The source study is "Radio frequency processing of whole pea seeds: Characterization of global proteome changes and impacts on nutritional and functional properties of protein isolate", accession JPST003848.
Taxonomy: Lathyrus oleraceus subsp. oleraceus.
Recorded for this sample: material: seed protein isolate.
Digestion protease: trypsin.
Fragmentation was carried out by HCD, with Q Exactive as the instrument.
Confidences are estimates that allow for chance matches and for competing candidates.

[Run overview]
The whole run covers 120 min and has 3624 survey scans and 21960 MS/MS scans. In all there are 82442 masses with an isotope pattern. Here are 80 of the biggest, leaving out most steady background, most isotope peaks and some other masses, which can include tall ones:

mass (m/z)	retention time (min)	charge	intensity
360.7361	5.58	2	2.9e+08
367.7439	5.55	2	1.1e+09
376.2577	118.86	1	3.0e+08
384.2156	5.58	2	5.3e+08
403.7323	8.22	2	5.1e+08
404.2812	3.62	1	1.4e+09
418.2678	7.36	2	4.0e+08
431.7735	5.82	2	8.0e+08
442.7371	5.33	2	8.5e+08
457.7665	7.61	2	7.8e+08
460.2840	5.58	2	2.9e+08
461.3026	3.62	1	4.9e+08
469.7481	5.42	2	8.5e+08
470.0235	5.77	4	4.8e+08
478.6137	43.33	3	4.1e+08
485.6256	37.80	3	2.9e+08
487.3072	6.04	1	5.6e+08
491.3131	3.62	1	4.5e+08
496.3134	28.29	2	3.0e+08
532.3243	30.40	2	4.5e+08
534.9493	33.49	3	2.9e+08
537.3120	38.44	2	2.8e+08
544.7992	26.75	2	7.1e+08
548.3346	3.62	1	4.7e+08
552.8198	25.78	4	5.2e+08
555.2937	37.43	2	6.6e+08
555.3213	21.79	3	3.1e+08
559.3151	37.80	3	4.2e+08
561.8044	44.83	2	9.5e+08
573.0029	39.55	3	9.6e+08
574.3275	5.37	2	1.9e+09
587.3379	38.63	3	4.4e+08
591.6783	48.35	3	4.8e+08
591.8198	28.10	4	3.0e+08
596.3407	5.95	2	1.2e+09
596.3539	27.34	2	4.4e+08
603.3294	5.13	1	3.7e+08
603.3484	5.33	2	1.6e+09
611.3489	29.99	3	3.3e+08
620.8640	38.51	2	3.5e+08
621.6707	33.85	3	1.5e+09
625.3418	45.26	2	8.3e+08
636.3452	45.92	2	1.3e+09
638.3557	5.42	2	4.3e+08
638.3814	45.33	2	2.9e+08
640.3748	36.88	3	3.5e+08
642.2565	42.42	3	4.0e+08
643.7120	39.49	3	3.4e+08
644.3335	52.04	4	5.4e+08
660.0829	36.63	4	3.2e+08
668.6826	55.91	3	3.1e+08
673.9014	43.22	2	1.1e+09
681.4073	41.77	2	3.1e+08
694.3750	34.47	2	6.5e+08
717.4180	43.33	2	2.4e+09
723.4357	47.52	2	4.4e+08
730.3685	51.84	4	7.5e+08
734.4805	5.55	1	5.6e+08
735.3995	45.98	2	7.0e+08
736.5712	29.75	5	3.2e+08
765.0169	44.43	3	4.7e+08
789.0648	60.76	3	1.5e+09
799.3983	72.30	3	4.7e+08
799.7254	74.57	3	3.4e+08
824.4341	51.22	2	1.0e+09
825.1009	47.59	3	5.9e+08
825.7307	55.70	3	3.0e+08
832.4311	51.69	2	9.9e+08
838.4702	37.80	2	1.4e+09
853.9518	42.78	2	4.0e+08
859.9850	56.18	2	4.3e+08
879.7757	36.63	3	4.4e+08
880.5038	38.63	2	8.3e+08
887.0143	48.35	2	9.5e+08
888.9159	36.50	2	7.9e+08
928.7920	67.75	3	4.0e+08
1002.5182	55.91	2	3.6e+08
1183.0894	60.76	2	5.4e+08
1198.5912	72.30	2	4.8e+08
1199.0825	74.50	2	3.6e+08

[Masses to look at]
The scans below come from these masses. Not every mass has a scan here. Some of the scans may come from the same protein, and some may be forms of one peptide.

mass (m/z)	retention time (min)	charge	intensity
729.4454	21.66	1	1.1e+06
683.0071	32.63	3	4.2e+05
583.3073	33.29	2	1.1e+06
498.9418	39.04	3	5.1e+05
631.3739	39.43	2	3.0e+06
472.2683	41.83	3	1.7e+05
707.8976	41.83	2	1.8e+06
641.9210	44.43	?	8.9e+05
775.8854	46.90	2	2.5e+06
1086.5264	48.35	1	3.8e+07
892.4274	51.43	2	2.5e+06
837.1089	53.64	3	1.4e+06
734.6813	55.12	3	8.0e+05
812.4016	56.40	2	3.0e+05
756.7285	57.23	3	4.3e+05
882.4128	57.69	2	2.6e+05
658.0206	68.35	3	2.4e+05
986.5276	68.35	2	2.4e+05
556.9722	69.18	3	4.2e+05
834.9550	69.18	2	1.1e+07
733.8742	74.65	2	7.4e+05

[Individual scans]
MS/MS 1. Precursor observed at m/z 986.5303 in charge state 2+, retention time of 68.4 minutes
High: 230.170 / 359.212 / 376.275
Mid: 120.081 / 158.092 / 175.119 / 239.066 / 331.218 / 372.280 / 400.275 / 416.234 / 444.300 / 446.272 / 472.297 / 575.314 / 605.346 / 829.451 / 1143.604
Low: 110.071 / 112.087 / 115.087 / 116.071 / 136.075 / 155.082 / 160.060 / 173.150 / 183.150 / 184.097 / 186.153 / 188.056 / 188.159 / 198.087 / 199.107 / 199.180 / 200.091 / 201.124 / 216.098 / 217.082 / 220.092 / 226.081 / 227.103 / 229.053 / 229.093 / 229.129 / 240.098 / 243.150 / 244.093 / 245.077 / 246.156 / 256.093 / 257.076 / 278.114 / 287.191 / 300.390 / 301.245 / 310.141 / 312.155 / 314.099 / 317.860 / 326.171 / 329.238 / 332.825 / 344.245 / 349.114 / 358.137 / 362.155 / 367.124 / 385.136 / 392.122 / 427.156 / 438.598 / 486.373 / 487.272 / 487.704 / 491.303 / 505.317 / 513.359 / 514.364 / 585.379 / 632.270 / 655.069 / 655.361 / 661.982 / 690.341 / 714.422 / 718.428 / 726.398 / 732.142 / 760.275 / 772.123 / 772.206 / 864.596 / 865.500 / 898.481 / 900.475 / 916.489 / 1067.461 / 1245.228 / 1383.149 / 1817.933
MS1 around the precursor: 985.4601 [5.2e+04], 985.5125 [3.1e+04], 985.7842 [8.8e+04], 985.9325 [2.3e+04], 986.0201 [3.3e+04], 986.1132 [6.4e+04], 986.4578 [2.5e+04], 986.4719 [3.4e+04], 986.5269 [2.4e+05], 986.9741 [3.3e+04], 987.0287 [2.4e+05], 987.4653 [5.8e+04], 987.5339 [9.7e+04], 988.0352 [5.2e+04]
Explained peaks: 175.119 y1; 246.156 y2; 446.272 y4; 575.314 y5; 690.341 y6; 900.475 y8; 1143.604 y11; 359.212 b1; 472.297 b2; 585.379 b3; 714.422 b4; 829.451 b5; 916.489 b6; 158.092 y1-NH3; 229.129 y2-NH3; 331.218 a1; 444.300 a2; 326.171 internal PLD; 112.087 Imm-R-NH3; 230.170 cleaved tag
Interpretation: (tmt)-EILEDSVGPLDESLAR
P(correct): 0.99
Protein: Interferon-related developmental regulator 1 (KIW84_051356, A0A9D5AFV2)

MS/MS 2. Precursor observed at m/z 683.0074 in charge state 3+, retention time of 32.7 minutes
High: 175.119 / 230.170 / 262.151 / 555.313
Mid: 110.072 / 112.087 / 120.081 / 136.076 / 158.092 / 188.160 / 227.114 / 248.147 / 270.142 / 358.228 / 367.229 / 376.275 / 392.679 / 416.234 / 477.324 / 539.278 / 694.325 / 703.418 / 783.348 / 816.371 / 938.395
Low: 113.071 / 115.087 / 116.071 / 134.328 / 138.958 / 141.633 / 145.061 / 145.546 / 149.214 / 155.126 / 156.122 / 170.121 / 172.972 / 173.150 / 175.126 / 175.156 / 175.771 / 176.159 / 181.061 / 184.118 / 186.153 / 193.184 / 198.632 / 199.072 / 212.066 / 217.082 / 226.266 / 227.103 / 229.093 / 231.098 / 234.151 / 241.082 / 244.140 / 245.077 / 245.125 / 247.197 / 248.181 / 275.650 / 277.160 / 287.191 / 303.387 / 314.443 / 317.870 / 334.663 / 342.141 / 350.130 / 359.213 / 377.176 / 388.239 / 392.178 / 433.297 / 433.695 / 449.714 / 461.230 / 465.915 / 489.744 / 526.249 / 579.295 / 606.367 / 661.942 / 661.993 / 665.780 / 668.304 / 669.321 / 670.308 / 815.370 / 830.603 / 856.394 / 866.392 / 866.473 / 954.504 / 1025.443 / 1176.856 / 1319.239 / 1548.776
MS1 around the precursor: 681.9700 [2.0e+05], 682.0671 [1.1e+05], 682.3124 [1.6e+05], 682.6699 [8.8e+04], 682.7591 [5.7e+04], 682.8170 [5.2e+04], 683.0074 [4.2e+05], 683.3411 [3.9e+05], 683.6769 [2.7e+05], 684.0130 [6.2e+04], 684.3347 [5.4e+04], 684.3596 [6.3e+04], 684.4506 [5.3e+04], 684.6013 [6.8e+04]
Explained peaks: 376.275 y1; 477.324 y2; 606.367 y3; 703.418 y4; 866.473 y5; 555.313 y7++; 287.191 b1; 416.234 b2; 579.295 b3; 694.325 b4; 938.395 b6; 388.239 a2; 112.087 Imm-R-NH3; 136.076 Imm-Y; 230.170 cleaved tag
Interpretation: (tmt)-GEYDEDSRYPETK(tmt)
P(correct): 0.99
Protein: Vacuolar protein sorting-associated protein 29 (KIW84_020849, A0A9D4Y6T5)

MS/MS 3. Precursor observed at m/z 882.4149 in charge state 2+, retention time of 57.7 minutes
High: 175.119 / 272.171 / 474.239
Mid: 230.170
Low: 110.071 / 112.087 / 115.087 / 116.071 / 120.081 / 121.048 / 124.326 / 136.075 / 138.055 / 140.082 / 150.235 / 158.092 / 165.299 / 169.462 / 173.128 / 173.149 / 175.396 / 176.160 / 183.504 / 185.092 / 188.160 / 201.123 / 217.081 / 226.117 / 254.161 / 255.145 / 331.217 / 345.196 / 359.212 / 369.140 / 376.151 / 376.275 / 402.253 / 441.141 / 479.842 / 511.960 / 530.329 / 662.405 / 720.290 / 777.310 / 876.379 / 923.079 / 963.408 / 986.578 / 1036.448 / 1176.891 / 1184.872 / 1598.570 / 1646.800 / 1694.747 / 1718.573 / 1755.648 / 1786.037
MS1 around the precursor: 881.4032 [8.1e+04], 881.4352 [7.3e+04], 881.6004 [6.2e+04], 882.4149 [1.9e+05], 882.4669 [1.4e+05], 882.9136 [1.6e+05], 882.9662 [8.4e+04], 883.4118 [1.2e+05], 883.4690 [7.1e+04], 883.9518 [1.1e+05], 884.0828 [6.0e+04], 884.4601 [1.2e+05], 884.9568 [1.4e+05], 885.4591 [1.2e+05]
Explained peaks: 175.119 y1; 272.171 y2; 359.212 b1; 474.239 b2; 720.290 b4; 777.310 b5; 876.379 b6; 963.408 b7; 158.092 y1-NH3; 254.161 y2-H2O; 255.145 y2-NH3; 331.217 a1; 173.128 internal SL-CO; 201.123 internal SL; 112.087 Imm-R-NH3; 230.170 cleaved tag
Interpretation: [+229.1629]-EDPC[+45.9877]GVSLETADPR
P(correct): 0.80
Protein: phosphomevalonate kinase (KIW84_052406, A0A9D4WS06), if the peptide is right

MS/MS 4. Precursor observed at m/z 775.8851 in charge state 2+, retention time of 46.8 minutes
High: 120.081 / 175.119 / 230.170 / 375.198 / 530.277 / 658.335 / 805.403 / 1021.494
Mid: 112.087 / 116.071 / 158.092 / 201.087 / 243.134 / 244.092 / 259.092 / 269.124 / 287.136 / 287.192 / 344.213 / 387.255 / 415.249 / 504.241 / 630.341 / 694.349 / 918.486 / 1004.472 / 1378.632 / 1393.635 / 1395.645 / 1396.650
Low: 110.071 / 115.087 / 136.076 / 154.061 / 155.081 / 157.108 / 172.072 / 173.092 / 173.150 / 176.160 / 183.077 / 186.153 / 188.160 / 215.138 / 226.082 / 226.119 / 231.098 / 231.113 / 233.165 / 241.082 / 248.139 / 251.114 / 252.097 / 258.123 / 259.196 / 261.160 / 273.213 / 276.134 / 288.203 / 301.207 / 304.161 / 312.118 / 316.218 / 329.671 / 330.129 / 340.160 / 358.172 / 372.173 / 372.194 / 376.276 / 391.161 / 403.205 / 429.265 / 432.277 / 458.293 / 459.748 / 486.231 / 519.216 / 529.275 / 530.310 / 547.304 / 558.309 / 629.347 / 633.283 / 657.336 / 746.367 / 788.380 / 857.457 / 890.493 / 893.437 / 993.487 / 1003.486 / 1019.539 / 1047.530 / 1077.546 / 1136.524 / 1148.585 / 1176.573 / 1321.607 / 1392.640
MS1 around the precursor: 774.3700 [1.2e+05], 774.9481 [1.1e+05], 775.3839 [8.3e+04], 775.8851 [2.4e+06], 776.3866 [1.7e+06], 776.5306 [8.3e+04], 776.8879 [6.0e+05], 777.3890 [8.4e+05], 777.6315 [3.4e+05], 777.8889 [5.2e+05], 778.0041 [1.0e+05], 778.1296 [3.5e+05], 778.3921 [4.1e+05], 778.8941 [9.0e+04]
Explained peaks: 175.119 y1; 304.161 y2; 375.198 y3; 504.241 y4; 633.283 y5; 746.367 y6; 893.437 y7; 1021.494 y8; 1136.524 y9; 287.192 b1; 344.213 b2; 415.249 b3; 530.277 b4; 658.335 b5; 805.403 b6; 918.486 b7; 1047.530 b8; 1176.573 b9; 157.108 y1-H2O; 158.092 y1-NH3; 287.136 y2-NH3; 358.172 y3-NH3; 486.231 y4-H2O; 1003.486 y8-H2O; 1004.472 y8-NH3; 788.380 b6-NH3; 259.196 a1; 316.218 a2; 387.255 a3; 630.341 a5; 890.493 a7; 1019.539 a8; 1148.585 a9; 173.092 internal EA-CO; 183.077 internal EA-H2O; 201.087 internal EA; 215.138 internal IE-CO; 231.098 internal EE-CO; 233.165 internal FI-CO; 241.082 internal EE-H2O; 243.134 internal IE; 244.092 internal DQ; 248.139 internal QF-CO; 259.092 internal EE; 261.160 internal FI; 276.134 internal QF; 312.118 internal EEA-H2O; 330.129 internal EEA; 372.173 internal IEE; 391.161 internal DQF; 112.087 Imm-R-NH3; 120.081 Imm-F; 230.170 cleaved tag
Interpretation: (tmt)-GGADQFIEEAER
P(correct): 0.99
Protein: T-complex protein 1 subunit eta (KIW84_020727, A0A9D4YAC2)

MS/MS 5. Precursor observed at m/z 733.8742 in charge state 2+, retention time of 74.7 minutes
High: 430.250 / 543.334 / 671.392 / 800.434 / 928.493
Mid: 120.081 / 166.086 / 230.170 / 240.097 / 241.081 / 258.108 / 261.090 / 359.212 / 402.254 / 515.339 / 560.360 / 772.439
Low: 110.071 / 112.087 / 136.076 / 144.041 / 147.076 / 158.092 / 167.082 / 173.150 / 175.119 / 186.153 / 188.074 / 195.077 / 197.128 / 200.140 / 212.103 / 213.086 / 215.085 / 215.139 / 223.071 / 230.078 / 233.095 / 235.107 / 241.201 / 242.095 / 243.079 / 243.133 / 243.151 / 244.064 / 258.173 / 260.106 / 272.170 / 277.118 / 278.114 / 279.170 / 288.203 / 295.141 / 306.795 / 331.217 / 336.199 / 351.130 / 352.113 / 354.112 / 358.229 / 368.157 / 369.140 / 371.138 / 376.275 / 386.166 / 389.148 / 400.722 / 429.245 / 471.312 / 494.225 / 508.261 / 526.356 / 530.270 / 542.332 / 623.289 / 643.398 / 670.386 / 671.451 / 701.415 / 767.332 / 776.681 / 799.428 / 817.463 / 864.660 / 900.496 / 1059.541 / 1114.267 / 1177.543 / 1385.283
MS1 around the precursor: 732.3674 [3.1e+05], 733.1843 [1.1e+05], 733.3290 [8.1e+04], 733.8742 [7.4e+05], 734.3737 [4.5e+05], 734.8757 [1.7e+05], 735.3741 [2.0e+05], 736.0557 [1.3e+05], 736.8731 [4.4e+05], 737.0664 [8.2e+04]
Explained peaks: 166.086 y1; 279.170 y2; 359.212 b1; 430.250 b2; 543.334 b3; 671.392 b4; 800.434 b5; 928.493 b6; 1059.541 b7; 331.217 a1; 402.254 a2; 515.339 a3; 643.398 a4; 772.439 a5; 900.496 a6; 215.139 internal EL-CO; 233.095 internal ME-CO; 240.097 internal QE-H2O; 243.079 internal ME-H2O; 243.133 internal EL; 258.108 internal QE; 260.106 internal QM; 261.090 internal ME; 368.157 internal QEQ-H2O; 371.138 internal EQM-H2O; 386.166 internal QEQ; 389.148 internal EQM; 120.081 Imm-F; 230.170 cleaved tag
Interpretation: (tmt)-EAIQEQMELF
P(correct): 0.99
Protein: ATP synthase subunit alpha, chloroplastic (atpA, P08215)

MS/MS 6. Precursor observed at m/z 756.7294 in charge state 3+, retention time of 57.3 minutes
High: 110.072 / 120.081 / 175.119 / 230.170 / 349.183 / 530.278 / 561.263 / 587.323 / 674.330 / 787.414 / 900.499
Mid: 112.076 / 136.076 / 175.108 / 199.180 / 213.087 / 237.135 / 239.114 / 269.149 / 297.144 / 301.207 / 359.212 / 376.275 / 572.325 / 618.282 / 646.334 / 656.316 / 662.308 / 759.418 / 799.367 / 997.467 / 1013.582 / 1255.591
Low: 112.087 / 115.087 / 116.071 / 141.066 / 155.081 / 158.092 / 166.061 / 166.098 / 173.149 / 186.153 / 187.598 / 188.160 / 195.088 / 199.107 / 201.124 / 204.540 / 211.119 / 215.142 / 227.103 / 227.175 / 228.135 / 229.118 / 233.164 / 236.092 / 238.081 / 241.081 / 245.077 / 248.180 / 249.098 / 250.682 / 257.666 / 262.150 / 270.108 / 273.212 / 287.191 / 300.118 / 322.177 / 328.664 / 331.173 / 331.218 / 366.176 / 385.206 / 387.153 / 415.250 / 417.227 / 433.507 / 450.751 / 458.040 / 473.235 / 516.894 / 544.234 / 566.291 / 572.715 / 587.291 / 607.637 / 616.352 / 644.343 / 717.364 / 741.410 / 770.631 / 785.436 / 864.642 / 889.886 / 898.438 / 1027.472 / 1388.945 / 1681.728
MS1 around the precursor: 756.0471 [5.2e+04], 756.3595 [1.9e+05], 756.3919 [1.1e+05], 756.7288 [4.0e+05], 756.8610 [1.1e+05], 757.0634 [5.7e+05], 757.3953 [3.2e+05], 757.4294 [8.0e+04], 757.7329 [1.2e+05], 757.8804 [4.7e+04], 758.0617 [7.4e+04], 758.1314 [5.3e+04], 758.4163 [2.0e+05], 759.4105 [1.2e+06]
Explained peaks: 175.119 y1; 262.150 y2; 349.183 y3; 561.263 y5; 662.308 y6; 799.367 y7; 898.438 y8; 1027.472 y9; 1255.591 y11; 301.207 b1; 415.250 b2; 530.278 b3; 674.330 b5; 787.414 b6; 900.499 b7; 1013.582 b8; 158.092 y1-NH3; 331.173 y3-H2O; 544.234 y5-NH3; 656.316 b5-H2O; 273.212 a1; 646.334 a5; 759.418 a6; 199.107 internal TP; 199.180 internal IL-CO; 201.124 internal SI; 211.119 internal HT-CO; 213.087 internal PD; 227.175 internal IL; 229.118 internal ID; 237.135 internal VH; 239.114 internal HT; 245.077 internal DE; 300.118 internal PDS; 366.176 internal EVH; 387.153 internal PDSS; 110.072 Imm-H; 112.087 Imm-R-NH3; 230.170 cleaved tag
Interpretation: (tmt)-ANDGSILLIDEVHTPDSSR
P(correct): 0.99
Protein: Phosphoribosylaminoimidazole-succinocarboxamide synthase, chloroplastic (KIW84_022188, A0A9D4YDR9)

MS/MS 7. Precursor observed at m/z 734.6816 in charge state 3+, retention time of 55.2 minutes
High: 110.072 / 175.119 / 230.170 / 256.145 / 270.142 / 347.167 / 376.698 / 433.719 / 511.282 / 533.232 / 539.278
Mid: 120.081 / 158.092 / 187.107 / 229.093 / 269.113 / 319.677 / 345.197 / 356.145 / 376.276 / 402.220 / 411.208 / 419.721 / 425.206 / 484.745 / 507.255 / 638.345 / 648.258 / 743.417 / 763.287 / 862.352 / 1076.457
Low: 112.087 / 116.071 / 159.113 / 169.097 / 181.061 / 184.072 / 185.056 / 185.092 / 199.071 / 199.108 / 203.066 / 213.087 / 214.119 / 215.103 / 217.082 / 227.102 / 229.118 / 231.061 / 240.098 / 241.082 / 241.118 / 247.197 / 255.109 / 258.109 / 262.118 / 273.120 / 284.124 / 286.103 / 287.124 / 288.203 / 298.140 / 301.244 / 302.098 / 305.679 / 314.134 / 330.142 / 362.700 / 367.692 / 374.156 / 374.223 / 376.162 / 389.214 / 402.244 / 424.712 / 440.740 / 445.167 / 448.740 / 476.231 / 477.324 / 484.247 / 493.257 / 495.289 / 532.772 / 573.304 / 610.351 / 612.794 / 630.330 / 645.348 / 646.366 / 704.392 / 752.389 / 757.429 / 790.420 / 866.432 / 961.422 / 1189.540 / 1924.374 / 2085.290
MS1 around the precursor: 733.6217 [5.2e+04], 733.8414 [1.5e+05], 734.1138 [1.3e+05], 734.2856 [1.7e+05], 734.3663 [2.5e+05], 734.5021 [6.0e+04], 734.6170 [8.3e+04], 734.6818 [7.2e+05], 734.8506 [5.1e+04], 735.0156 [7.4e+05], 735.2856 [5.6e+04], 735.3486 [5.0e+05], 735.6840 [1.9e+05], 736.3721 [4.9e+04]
Explained peaks: 175.119 y1; 347.167 y3; 533.232 y5; 648.258 y6; 763.287 y7; 862.352 y8; 961.422 y9; 1076.457 y10; 1189.540 y11; 345.197 b1; 402.220 b2; 539.278 b3; 270.142 b3++; 638.345 b4; 319.677 b4++; 752.389 b5; 376.698 b5++; 866.432 b6; 433.719 b6++; 507.255 b7++; 158.092 y1-NH3; 273.120 y2-NH3; 330.142 y3-NH3; 445.167 y4-NH3; 367.692 b5-H2O++; 424.712 b6-H2O++; 425.206 b6-NH3++; 612.794 b9-NH3++; 374.223 a2; 511.282 a3; 610.351 a4; 187.107 internal DV-CO; 203.066 internal DD-CO; 214.119 internal VN; 215.103 internal DV; 229.093 internal NN; 229.118 internal ID; 231.061 internal DD; 262.118 internal NF; 302.098 internal DDA; 376.162 internal NNF; 110.072 Imm-H; 112.087 Imm-R-NH3; 120.081 Imm-F; 230.170 cleaved tag
Interpretation: (tmt)-DGHVNNFIDVVDDADGDR
P(correct): 0.99
Protein: Dual specificity protein phosphatase 4 (KIW84_064721, A0A9D5ABG6)

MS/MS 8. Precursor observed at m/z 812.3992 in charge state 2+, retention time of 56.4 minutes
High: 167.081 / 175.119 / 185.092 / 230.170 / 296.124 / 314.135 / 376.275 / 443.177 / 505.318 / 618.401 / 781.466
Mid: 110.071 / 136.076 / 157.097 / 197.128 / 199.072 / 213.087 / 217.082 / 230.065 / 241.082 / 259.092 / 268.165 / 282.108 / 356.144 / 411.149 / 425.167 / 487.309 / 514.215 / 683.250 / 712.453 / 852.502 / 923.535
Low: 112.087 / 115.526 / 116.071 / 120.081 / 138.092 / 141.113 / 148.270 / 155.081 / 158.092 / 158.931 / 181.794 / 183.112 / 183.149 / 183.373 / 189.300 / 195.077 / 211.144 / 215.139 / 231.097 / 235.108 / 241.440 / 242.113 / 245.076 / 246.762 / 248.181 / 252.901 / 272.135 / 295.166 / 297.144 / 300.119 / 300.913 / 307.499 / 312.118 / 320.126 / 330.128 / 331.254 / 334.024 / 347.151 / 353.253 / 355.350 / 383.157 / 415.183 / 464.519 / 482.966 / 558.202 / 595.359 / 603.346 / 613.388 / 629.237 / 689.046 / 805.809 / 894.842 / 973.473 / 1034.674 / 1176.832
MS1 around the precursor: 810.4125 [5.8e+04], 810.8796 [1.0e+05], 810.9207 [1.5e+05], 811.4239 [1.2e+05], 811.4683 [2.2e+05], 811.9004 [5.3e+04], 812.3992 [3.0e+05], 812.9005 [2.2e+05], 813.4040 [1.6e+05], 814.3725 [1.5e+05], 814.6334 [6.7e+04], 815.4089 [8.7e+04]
Explained peaks: 376.275 y1; 505.318 y2; 618.401 y3; 781.466 y4; 852.502 y5; 923.535 y6; 259.092 b2; 356.144 b3; 443.177 b4; 487.309 y2-H2O; 241.082 b2-H2O; 425.167 b4-H2O; 683.250 b6-H2O; 116.071 a1; 231.097 a2; 415.183 a4; 282.108 internal DPS-H2O; 296.124 internal PSE-H2O; 300.119 internal DPS; 312.118 internal EEA-H2O; 314.135 internal PSE; 330.128 internal EEA; 514.215 internal PSEEA; 136.076 Imm-Y; 230.170 cleaved tag
Interpretation: (ac)-TDPSEEAAYIEK(tmt)
P(correct): 0.99
Protein: Apoptosis inhibitor 5 (KIW84_073065, A0A9D4VMM3)

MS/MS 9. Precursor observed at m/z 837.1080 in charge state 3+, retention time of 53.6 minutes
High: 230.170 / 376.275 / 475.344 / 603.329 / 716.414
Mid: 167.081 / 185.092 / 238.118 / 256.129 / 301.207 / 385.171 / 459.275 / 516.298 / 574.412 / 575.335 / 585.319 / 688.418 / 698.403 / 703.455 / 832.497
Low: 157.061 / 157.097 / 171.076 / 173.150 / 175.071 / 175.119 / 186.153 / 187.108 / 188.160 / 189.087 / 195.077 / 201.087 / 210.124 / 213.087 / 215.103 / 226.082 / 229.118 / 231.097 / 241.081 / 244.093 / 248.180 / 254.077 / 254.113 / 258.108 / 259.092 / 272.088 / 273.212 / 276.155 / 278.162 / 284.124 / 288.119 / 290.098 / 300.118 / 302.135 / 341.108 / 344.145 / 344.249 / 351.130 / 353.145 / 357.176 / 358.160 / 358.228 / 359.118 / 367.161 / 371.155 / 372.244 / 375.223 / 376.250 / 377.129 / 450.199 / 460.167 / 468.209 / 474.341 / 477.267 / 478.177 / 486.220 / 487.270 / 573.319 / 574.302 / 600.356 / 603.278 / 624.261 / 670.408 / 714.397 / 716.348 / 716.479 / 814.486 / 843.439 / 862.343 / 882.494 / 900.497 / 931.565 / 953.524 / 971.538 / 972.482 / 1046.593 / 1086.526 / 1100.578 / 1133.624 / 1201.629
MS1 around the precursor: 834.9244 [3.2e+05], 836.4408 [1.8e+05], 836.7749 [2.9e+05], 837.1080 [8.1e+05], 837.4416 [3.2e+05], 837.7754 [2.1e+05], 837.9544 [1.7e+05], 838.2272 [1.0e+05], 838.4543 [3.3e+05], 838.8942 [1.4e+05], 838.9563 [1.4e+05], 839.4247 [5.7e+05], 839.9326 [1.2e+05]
Explained peaks: 376.275 y1; 475.344 y2; 574.412 y3; 703.455 y4; 832.497 y5; 931.565 y6; 1046.593 y7; 1133.624 y8; 301.207 b1; 372.244 b2; 459.275 b3; 516.298 b4; 603.329 b5; 716.414 b6; 900.497 b8; 971.538 b9; 1100.578 b10; 1201.629 b11; 814.486 y5-H2O; 585.319 b5-H2O; 698.403 b6-H2O; 882.494 b8-H2O; 953.524 b9-H2O; 273.212 a1; 344.249 a2; 575.335 a5; 688.418 a6; 157.061 internal SS-H2O; 157.097 internal PS-CO; 167.081 internal PS-H2O; 171.076 internal TS-H2O; 175.071 internal SS; 185.092 internal PS; 187.108 internal DV-CO; 189.087 internal TS; 201.087 internal AE; 213.087 internal ET-H2O; 215.103 internal DV; 229.118 internal VE; 231.097 internal ET; 238.118 internal PSA-H2O; 241.081 internal EE-H2O; 256.129 internal PSA; 259.092 internal EE; 272.088 internal SSD-H2O; 284.124 internal AET-H2O; 288.119 internal SAE; 290.098 internal SSD; 302.135 internal AET; 344.145 internal DVE; 358.160 internal VEE; 377.129 internal SSSD; 385.171 internal PSAE; 486.220 internal PSAET; 230.170 cleaved tag
Interpretation: (tmt)-AASGSIPSAETSSSDVEEVVK(tmt) via the M+1 peak
P(correct): 0.99
Protein: Dual specificity protein phosphatase 4 (KIW84_064721, A0A9D5ABG6)

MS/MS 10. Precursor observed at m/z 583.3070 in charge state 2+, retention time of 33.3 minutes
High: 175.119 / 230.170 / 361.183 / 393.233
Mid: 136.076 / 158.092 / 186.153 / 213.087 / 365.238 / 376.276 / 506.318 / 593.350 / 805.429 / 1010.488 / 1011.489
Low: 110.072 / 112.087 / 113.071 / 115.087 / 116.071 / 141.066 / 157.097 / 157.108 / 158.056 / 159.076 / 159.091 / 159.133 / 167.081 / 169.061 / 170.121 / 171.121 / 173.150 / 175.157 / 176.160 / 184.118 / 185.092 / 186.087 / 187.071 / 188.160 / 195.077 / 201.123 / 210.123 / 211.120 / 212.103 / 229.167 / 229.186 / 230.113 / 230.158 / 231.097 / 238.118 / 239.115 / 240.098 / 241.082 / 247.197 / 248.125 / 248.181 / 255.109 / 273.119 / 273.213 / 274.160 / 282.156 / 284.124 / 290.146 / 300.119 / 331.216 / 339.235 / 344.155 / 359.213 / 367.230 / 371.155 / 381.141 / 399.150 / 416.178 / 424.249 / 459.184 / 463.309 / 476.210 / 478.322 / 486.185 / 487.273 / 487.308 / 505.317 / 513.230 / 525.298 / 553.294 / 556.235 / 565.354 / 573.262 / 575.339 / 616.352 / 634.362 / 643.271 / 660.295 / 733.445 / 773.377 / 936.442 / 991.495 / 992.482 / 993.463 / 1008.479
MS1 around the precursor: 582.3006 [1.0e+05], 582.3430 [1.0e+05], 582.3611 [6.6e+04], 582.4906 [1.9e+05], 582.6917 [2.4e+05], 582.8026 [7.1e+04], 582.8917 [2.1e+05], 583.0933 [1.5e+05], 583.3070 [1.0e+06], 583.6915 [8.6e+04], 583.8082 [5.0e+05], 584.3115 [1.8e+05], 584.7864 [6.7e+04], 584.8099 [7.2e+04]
Explained peaks: 175.119 y1; 290.146 y2; 361.183 y3; 476.210 y4; 573.262 y5; 660.295 y6; 773.377 y7; 393.233 b1; 506.318 b2; 593.350 b3; 805.429 b5; 991.495 b7; 157.108 y1-H2O; 158.092 y1-NH3; 273.119 y2-NH3; 344.155 y3-NH3; 459.184 y4-NH3; 556.235 y5-NH3; 643.271 y6-NH3; 575.339 b3-H2O; 365.238 a1; 478.322 a2; 565.354 a3; 157.097 internal SP-CO; 159.076 internal DA-CO; 167.081 internal SP-H2O; 185.092 internal SP; 187.071 internal DA; 201.123 internal LS; 213.087 internal PD; 284.124 internal PDA; 300.119 internal SPD; 371.155 internal SPDA; 399.150 internal PDAD; 112.087 Imm-R-NH3; 136.076 Imm-Y; 230.170 cleaved tag
Interpretation: (tmt)-YLSPDADR
P(correct): 0.99
Protein: ubiquitinyl hydrolase 1 (KIW84_053216, A0A9D4WSE1)

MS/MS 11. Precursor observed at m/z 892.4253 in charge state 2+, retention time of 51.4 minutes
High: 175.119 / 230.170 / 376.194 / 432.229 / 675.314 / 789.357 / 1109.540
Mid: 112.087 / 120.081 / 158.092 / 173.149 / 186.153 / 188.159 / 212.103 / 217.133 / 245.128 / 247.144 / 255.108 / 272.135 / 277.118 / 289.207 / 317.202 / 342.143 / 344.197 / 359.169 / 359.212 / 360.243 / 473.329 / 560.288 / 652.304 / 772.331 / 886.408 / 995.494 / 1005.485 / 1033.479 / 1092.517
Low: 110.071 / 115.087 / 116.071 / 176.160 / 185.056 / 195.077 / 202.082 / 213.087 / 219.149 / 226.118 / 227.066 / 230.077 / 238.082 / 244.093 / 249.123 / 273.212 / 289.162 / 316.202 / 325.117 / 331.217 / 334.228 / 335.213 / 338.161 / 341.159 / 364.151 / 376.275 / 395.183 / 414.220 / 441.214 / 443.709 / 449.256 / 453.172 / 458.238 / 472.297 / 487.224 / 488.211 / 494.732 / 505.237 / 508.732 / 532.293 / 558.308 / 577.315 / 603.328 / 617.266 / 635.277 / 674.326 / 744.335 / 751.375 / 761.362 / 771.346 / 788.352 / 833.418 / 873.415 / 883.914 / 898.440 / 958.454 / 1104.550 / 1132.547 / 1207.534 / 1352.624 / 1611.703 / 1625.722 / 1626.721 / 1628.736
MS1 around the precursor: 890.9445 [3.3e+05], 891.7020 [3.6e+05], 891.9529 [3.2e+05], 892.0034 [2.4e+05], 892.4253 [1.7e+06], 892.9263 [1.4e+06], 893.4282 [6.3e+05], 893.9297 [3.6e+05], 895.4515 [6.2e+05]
Explained peaks: nothing assigned
Interpretation: none found

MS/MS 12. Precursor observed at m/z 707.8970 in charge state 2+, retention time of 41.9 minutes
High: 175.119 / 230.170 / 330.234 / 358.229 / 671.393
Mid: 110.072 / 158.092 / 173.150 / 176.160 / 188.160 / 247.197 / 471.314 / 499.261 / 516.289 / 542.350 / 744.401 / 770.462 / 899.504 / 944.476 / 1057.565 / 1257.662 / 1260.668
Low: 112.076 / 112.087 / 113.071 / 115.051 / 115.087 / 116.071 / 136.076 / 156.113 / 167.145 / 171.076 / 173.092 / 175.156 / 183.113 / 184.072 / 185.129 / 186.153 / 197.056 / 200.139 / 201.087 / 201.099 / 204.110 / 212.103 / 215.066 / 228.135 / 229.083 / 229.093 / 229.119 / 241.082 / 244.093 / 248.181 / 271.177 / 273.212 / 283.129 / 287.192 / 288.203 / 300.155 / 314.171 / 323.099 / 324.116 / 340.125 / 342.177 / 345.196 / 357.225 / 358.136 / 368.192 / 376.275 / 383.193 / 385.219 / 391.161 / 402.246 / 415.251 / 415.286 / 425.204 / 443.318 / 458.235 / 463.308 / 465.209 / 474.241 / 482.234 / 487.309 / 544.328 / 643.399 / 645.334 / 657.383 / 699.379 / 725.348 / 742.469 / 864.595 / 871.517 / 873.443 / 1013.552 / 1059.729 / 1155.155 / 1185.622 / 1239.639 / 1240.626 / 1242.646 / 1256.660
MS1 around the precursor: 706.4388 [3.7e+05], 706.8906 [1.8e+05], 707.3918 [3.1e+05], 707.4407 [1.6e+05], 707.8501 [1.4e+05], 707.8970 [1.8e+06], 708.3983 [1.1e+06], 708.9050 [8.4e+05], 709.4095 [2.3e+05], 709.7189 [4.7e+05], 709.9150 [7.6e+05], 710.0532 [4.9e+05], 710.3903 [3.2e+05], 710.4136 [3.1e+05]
Explained peaks: 175.119 y1; 288.203 y2; 402.246 y3; 516.289 y4; 645.334 y5; 744.401 y6; 873.443 y7; 944.476 y8; 1057.565 y9; 358.229 b1; 471.314 b2; 542.350 b3; 671.393 b4; 770.462 b5; 899.504 b6; 1013.552 b7; 158.092 y1-NH3; 271.177 y2-NH3; 385.219 y3-NH3; 499.261 y4-NH3; 330.234 a1; 443.318 a2; 643.399 a4; 742.469 a5; 699.379 precursor-NH3++; 173.092 internal AE-CO; 185.129 internal IA; 200.139 internal NL-CO; 201.087 internal AE; 201.099 internal NN-CO; 228.135 internal NL; 229.093 internal NN; 229.119 internal EV; 244.093 internal EN; 300.155 internal AEV; 314.171 internal IAE; 340.125 internal ENN-H2O; 342.177 internal NNL; 358.136 internal ENN; 112.087 Imm-R-NH3; 230.170 cleaved tag
Interpretation: (tmt)-QIAEVENNLR
P(correct): 0.99
Protein: Prefoldin subunit 1 (KIW84_044848, A0A9D4XLA0)

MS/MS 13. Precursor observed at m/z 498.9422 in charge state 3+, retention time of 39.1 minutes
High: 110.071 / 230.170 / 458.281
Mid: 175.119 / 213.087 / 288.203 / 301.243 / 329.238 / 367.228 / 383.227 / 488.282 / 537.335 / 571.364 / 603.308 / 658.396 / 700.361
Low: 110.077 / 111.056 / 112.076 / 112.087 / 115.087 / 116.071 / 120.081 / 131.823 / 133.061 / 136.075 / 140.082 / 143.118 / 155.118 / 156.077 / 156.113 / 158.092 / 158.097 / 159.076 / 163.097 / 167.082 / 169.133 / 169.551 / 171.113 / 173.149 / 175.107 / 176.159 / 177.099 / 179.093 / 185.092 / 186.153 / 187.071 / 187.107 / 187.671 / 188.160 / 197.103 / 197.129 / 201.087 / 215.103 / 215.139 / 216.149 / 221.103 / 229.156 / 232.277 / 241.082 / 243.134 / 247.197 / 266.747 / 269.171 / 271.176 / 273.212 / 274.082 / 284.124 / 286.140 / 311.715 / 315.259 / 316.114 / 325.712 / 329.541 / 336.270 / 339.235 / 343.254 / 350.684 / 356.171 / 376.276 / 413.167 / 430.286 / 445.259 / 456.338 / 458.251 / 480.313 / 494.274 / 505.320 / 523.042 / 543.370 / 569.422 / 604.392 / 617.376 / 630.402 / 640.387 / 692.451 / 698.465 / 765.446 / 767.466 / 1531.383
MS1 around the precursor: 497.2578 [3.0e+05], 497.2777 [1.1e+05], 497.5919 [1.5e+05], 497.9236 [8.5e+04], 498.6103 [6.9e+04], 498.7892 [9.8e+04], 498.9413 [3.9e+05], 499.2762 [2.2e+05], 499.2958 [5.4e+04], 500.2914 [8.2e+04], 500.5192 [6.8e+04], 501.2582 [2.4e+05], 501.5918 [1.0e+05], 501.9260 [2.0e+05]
Explained peaks: 175.119 y1; 288.203 y2; 488.282 y4; 603.308 y5; 700.361 y6; 350.684 y6++; 329.238 b1; 458.281 b2; 571.364 b3; 658.396 b4; 158.092 y1-NH3; 271.176 y2-NH3; 640.387 b4-H2O; 301.243 a1; 430.286 a2; 543.370 a3; 630.402 a4; 159.076 internal DA-CO; 185.092 internal PD-CO; 187.071 internal DA; 201.087 internal AE; 213.087 internal PD; 215.139 internal EL-CO; 243.134 internal EL; 284.124 internal PDA; 316.114 internal DAE; 413.167 internal PDAE; 110.071 Imm-H; 112.087 Imm-R-NH3; 230.170 cleaved tag
Interpretation: (tmt)-VELSHPDAELR
P(correct): 0.99
Protein: ubiquitinyl hydrolase 1 (KIW84_053216, A0A9D4WSE1)

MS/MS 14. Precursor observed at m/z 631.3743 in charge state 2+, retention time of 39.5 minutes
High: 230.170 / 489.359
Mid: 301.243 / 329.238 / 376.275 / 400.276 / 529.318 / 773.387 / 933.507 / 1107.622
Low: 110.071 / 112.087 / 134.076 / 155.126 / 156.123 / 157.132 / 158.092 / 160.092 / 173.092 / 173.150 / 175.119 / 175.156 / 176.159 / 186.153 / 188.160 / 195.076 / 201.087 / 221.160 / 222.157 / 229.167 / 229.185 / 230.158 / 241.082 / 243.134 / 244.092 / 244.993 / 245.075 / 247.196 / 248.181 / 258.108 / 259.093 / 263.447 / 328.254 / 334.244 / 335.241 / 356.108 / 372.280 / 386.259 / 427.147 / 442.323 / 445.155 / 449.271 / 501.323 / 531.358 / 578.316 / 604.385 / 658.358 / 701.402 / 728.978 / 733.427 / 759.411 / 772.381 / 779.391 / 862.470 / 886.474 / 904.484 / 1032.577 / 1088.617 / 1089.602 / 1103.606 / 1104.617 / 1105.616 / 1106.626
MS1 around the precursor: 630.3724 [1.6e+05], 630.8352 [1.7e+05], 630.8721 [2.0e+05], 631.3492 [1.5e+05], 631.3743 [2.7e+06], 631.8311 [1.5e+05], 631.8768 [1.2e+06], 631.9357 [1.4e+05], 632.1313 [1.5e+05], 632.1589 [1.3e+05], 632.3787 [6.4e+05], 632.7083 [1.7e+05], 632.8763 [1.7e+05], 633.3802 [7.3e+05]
Explained peaks: 376.275 y1; 489.359 y2; 604.385 y3; 733.427 y4; 862.470 y5; 933.507 y6; 329.238 b1; 400.276 b2; 529.318 b3; 658.358 b4; 773.387 b5; 886.474 b6; 301.243 a1; 372.280 a2; 501.323 a3; 173.092 internal AE-CO; 201.087 internal AE; 241.082 internal EE-H2O; 245.075 internal ED; 259.093 internal EE; 445.155 internal AEED; 230.170 cleaved tag
Interpretation: (tmt)-VAEEDLK(tmt)
P(correct): 0.99
Protein: T-complex protein 1 subunit eta (KIW84_020727, A0A9D4YAC2)

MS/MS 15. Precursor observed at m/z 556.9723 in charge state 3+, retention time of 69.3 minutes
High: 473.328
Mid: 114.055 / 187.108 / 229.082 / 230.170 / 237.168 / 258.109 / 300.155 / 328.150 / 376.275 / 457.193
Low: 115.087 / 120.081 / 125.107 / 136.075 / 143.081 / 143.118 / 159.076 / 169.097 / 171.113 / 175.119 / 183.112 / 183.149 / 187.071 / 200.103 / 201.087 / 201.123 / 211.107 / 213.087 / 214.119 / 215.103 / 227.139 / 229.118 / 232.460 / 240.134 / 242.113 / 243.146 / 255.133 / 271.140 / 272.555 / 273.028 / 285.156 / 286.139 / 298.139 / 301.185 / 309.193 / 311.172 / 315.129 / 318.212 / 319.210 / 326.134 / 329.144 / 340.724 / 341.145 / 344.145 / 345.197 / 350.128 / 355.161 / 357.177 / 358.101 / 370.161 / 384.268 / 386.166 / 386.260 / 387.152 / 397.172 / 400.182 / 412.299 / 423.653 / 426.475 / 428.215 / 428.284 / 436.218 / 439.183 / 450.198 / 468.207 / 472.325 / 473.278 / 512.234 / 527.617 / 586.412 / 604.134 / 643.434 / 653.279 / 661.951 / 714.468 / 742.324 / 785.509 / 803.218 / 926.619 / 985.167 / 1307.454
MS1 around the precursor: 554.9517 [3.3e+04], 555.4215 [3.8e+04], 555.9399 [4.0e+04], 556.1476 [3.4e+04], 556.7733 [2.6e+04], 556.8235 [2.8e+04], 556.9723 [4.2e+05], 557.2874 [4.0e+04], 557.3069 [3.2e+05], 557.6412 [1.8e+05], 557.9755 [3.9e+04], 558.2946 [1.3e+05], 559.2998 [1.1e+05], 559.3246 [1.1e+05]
Explained peaks: 376.275 y1; 473.328 y2; 237.168 y2++; 586.412 y3; 643.434 y4; 714.468 y5; 785.509 y6; 114.055 b1; 229.082 b2; 328.150 b3; 457.193 b4; 742.324 b7; 439.183 b4-H2O; 653.279 b6-H2O; 201.087 a2; 300.155 a3; 115.087 internal AA-CO; 143.081 internal AA; 143.118 internal GI-CO; 159.076 internal DA-CO; 171.113 internal GI; 187.071 internal DA; 187.108 internal DV-CO; 200.103 internal AAG; 201.123 internal VE-CO; 211.107 internal VE-H2O; 214.119 internal AAA; 215.103 internal DV; 229.118 internal VE; 258.109 internal DAA; 271.140 internal AAAG; 285.156 internal AAAA; 286.139 internal VDA; 326.134 internal DVE-H2O; 329.144 internal DAAA; 344.145 internal DVE; 357.177 internal VDAA; 230.170 cleaved tag
Interpretation: (ac)-ADVEVDAAAAAGIPK(tmt)
P(correct): 0.99
Protein: 40S ribosomal protein S15a (KIW84_070294, A0A9D4VFY4)

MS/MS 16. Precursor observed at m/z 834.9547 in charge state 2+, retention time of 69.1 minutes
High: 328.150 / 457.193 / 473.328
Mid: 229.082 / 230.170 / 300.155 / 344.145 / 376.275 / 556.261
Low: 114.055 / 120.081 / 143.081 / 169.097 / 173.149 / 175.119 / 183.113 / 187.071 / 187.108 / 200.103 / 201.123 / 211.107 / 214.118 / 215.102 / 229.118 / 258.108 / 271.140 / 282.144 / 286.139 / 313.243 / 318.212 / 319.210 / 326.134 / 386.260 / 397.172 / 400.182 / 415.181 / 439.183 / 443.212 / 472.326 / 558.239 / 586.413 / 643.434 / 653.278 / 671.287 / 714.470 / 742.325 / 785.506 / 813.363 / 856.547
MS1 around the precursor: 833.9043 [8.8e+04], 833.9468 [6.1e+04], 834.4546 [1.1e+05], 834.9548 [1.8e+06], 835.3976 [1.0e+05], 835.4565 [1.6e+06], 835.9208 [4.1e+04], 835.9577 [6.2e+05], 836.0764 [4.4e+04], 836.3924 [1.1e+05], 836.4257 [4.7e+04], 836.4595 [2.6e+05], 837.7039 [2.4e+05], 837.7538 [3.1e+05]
The same neutral mass as scan 15, in a different charge state and at about the same time. Recurring here: that scan's b4, b7, y1, y2, y3, y4, y5 and y6.
Explained peaks: 376.275 y1; 473.328 y2; 586.413 y3; 643.434 y4; 714.470 y5; 785.506 y6; 856.547 y7; 114.055 b1; 229.082 b2; 328.150 b3; 457.193 b4; 556.261 b5; 671.287 b6; 742.325 b7; 813.363 b8; 439.183 b4-H2O; 653.278 b6-H2O; 300.155 a3; 143.081 internal AA; 187.071 internal DA; 187.108 internal DV-CO; 200.103 internal AAG; 201.123 internal VE-CO; 211.107 internal VE-H2O; 214.118 internal AAA; 215.102 internal DV; 229.118 internal VE; 258.108 internal DAA; 271.140 internal AAAG; 286.139 internal VDA; 326.134 internal DVE-H2O; 344.145 internal DVE; 415.181 internal EVDA; 443.212 internal DVEV; 230.170 cleaved tag
Interpretation: (ac)-ADVEVDAAAAAGIPK(tmt)
P(correct): 0.99
Protein: 40S ribosomal protein S15a (KIW84_070294, A0A9D4VFY4)

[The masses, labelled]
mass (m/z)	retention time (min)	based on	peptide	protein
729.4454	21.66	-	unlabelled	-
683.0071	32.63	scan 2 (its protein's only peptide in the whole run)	(tmt)-GEYDEDSRYPETK(tmt)	Vacuolar protein sorting-associated protein 29 (A0A9D4Y6T5) (rests on one peptide)
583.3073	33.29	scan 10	(tmt)-YLSPDADR	ubiquitinyl hydrolase 1 (A0A9D4WSE1)
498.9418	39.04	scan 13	(tmt)-VELSHPDAELR	ubiquitinyl hydrolase 1 (A0A9D4WSE1)
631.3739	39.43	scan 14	(tmt)-VAEEDLK(tmt)	T-complex protein 1 subunit eta (A0A9D4YAC2)
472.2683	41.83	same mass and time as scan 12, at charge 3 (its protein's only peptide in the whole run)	(tmt)-QIAEVENNLR	Prefoldin subunit 1 (A0A9D4XLA0) (rests on one peptide)
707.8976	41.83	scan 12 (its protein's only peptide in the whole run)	(tmt)-QIAEVENNLR	Prefoldin subunit 1 (A0A9D4XLA0) (rests on one peptide)
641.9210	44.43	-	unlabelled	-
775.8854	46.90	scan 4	(tmt)-GGADQFIEEAER	T-complex protein 1 subunit eta (A0A9D4YAC2)
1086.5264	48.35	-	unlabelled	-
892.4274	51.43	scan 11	unlabelled	-
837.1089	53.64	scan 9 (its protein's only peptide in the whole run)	(tmt)-AASGSIPSAETSSSDVEEVVK(tmt) via the M+1 peak	Dual specificity protein phosphatase 4 (A0A9D5ABG6) (rests on one peptide)
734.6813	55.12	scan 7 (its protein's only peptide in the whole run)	(tmt)-DGHVNNFIDVVDDADGDR	Dual specificity protein phosphatase 4 (A0A9D5ABG6) (rests on one peptide)
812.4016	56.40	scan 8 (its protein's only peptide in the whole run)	(ac)-TDPSEEAAYIEK(tmt)	Apoptosis inhibitor 5 (A0A9D4VMM3) (rests on one peptide)
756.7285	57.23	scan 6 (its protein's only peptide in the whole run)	(tmt)-ANDGSILLIDEVHTPDSSR	Phosphoribosylaminoimidazole-succinocarboxamide synthase, chloroplastic (A0A9D4YDR9) (rests on one peptide)
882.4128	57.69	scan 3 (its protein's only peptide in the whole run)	[+229.1629]-EDPC[+45.9877]GVSLETADPR (uncertain)	phosphomevalonate kinase (A0A9D4WS06), if the peptide is right (rests on one peptide)
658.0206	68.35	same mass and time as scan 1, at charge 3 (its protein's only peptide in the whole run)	(tmt)-EILEDSVGPLDESLAR	Interferon-related developmental regulator 1 (A0A9D5AFV2) (rests on one peptide)
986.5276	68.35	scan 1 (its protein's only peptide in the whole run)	(tmt)-EILEDSVGPLDESLAR	Interferon-related developmental regulator 1 (A0A9D5AFV2) (rests on one peptide)
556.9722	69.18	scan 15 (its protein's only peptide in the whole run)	(ac)-ADVEVDAAAAAGIPK(tmt)	40S ribosomal protein S15a (A0A9D4VFY4) (rests on one peptide)
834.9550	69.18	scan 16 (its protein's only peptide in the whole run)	(ac)-ADVEVDAAAAAGIPK(tmt)	40S ribosomal protein S15a (A0A9D4VFY4) (rests on one peptide)
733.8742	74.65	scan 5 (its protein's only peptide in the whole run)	(tmt)-EAIQEQMELF	atpA (rests on one peptide)

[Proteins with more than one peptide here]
- Scans 4 and 14: 2 peptides of T-complex protein 1 subunit eta (KIW84_020727, A0A9D4YAC2). These scans cover residues 317-323 and 379-390 of its 561 residues.
- Scans 7 and 9: 2 peptides of Dual specificity protein phosphatase 4 (KIW84_064721, A0A9D5ABG6). These scans cover residues 58-78 and 334-351 of its 385 residues.
- Scans 10 and 13: 2 peptides of ubiquitinyl hydrolase 1 (KIW84_053216, A0A9D4WSE1). These scans cover residues 425-432 and 940-950 of its 1118 residues.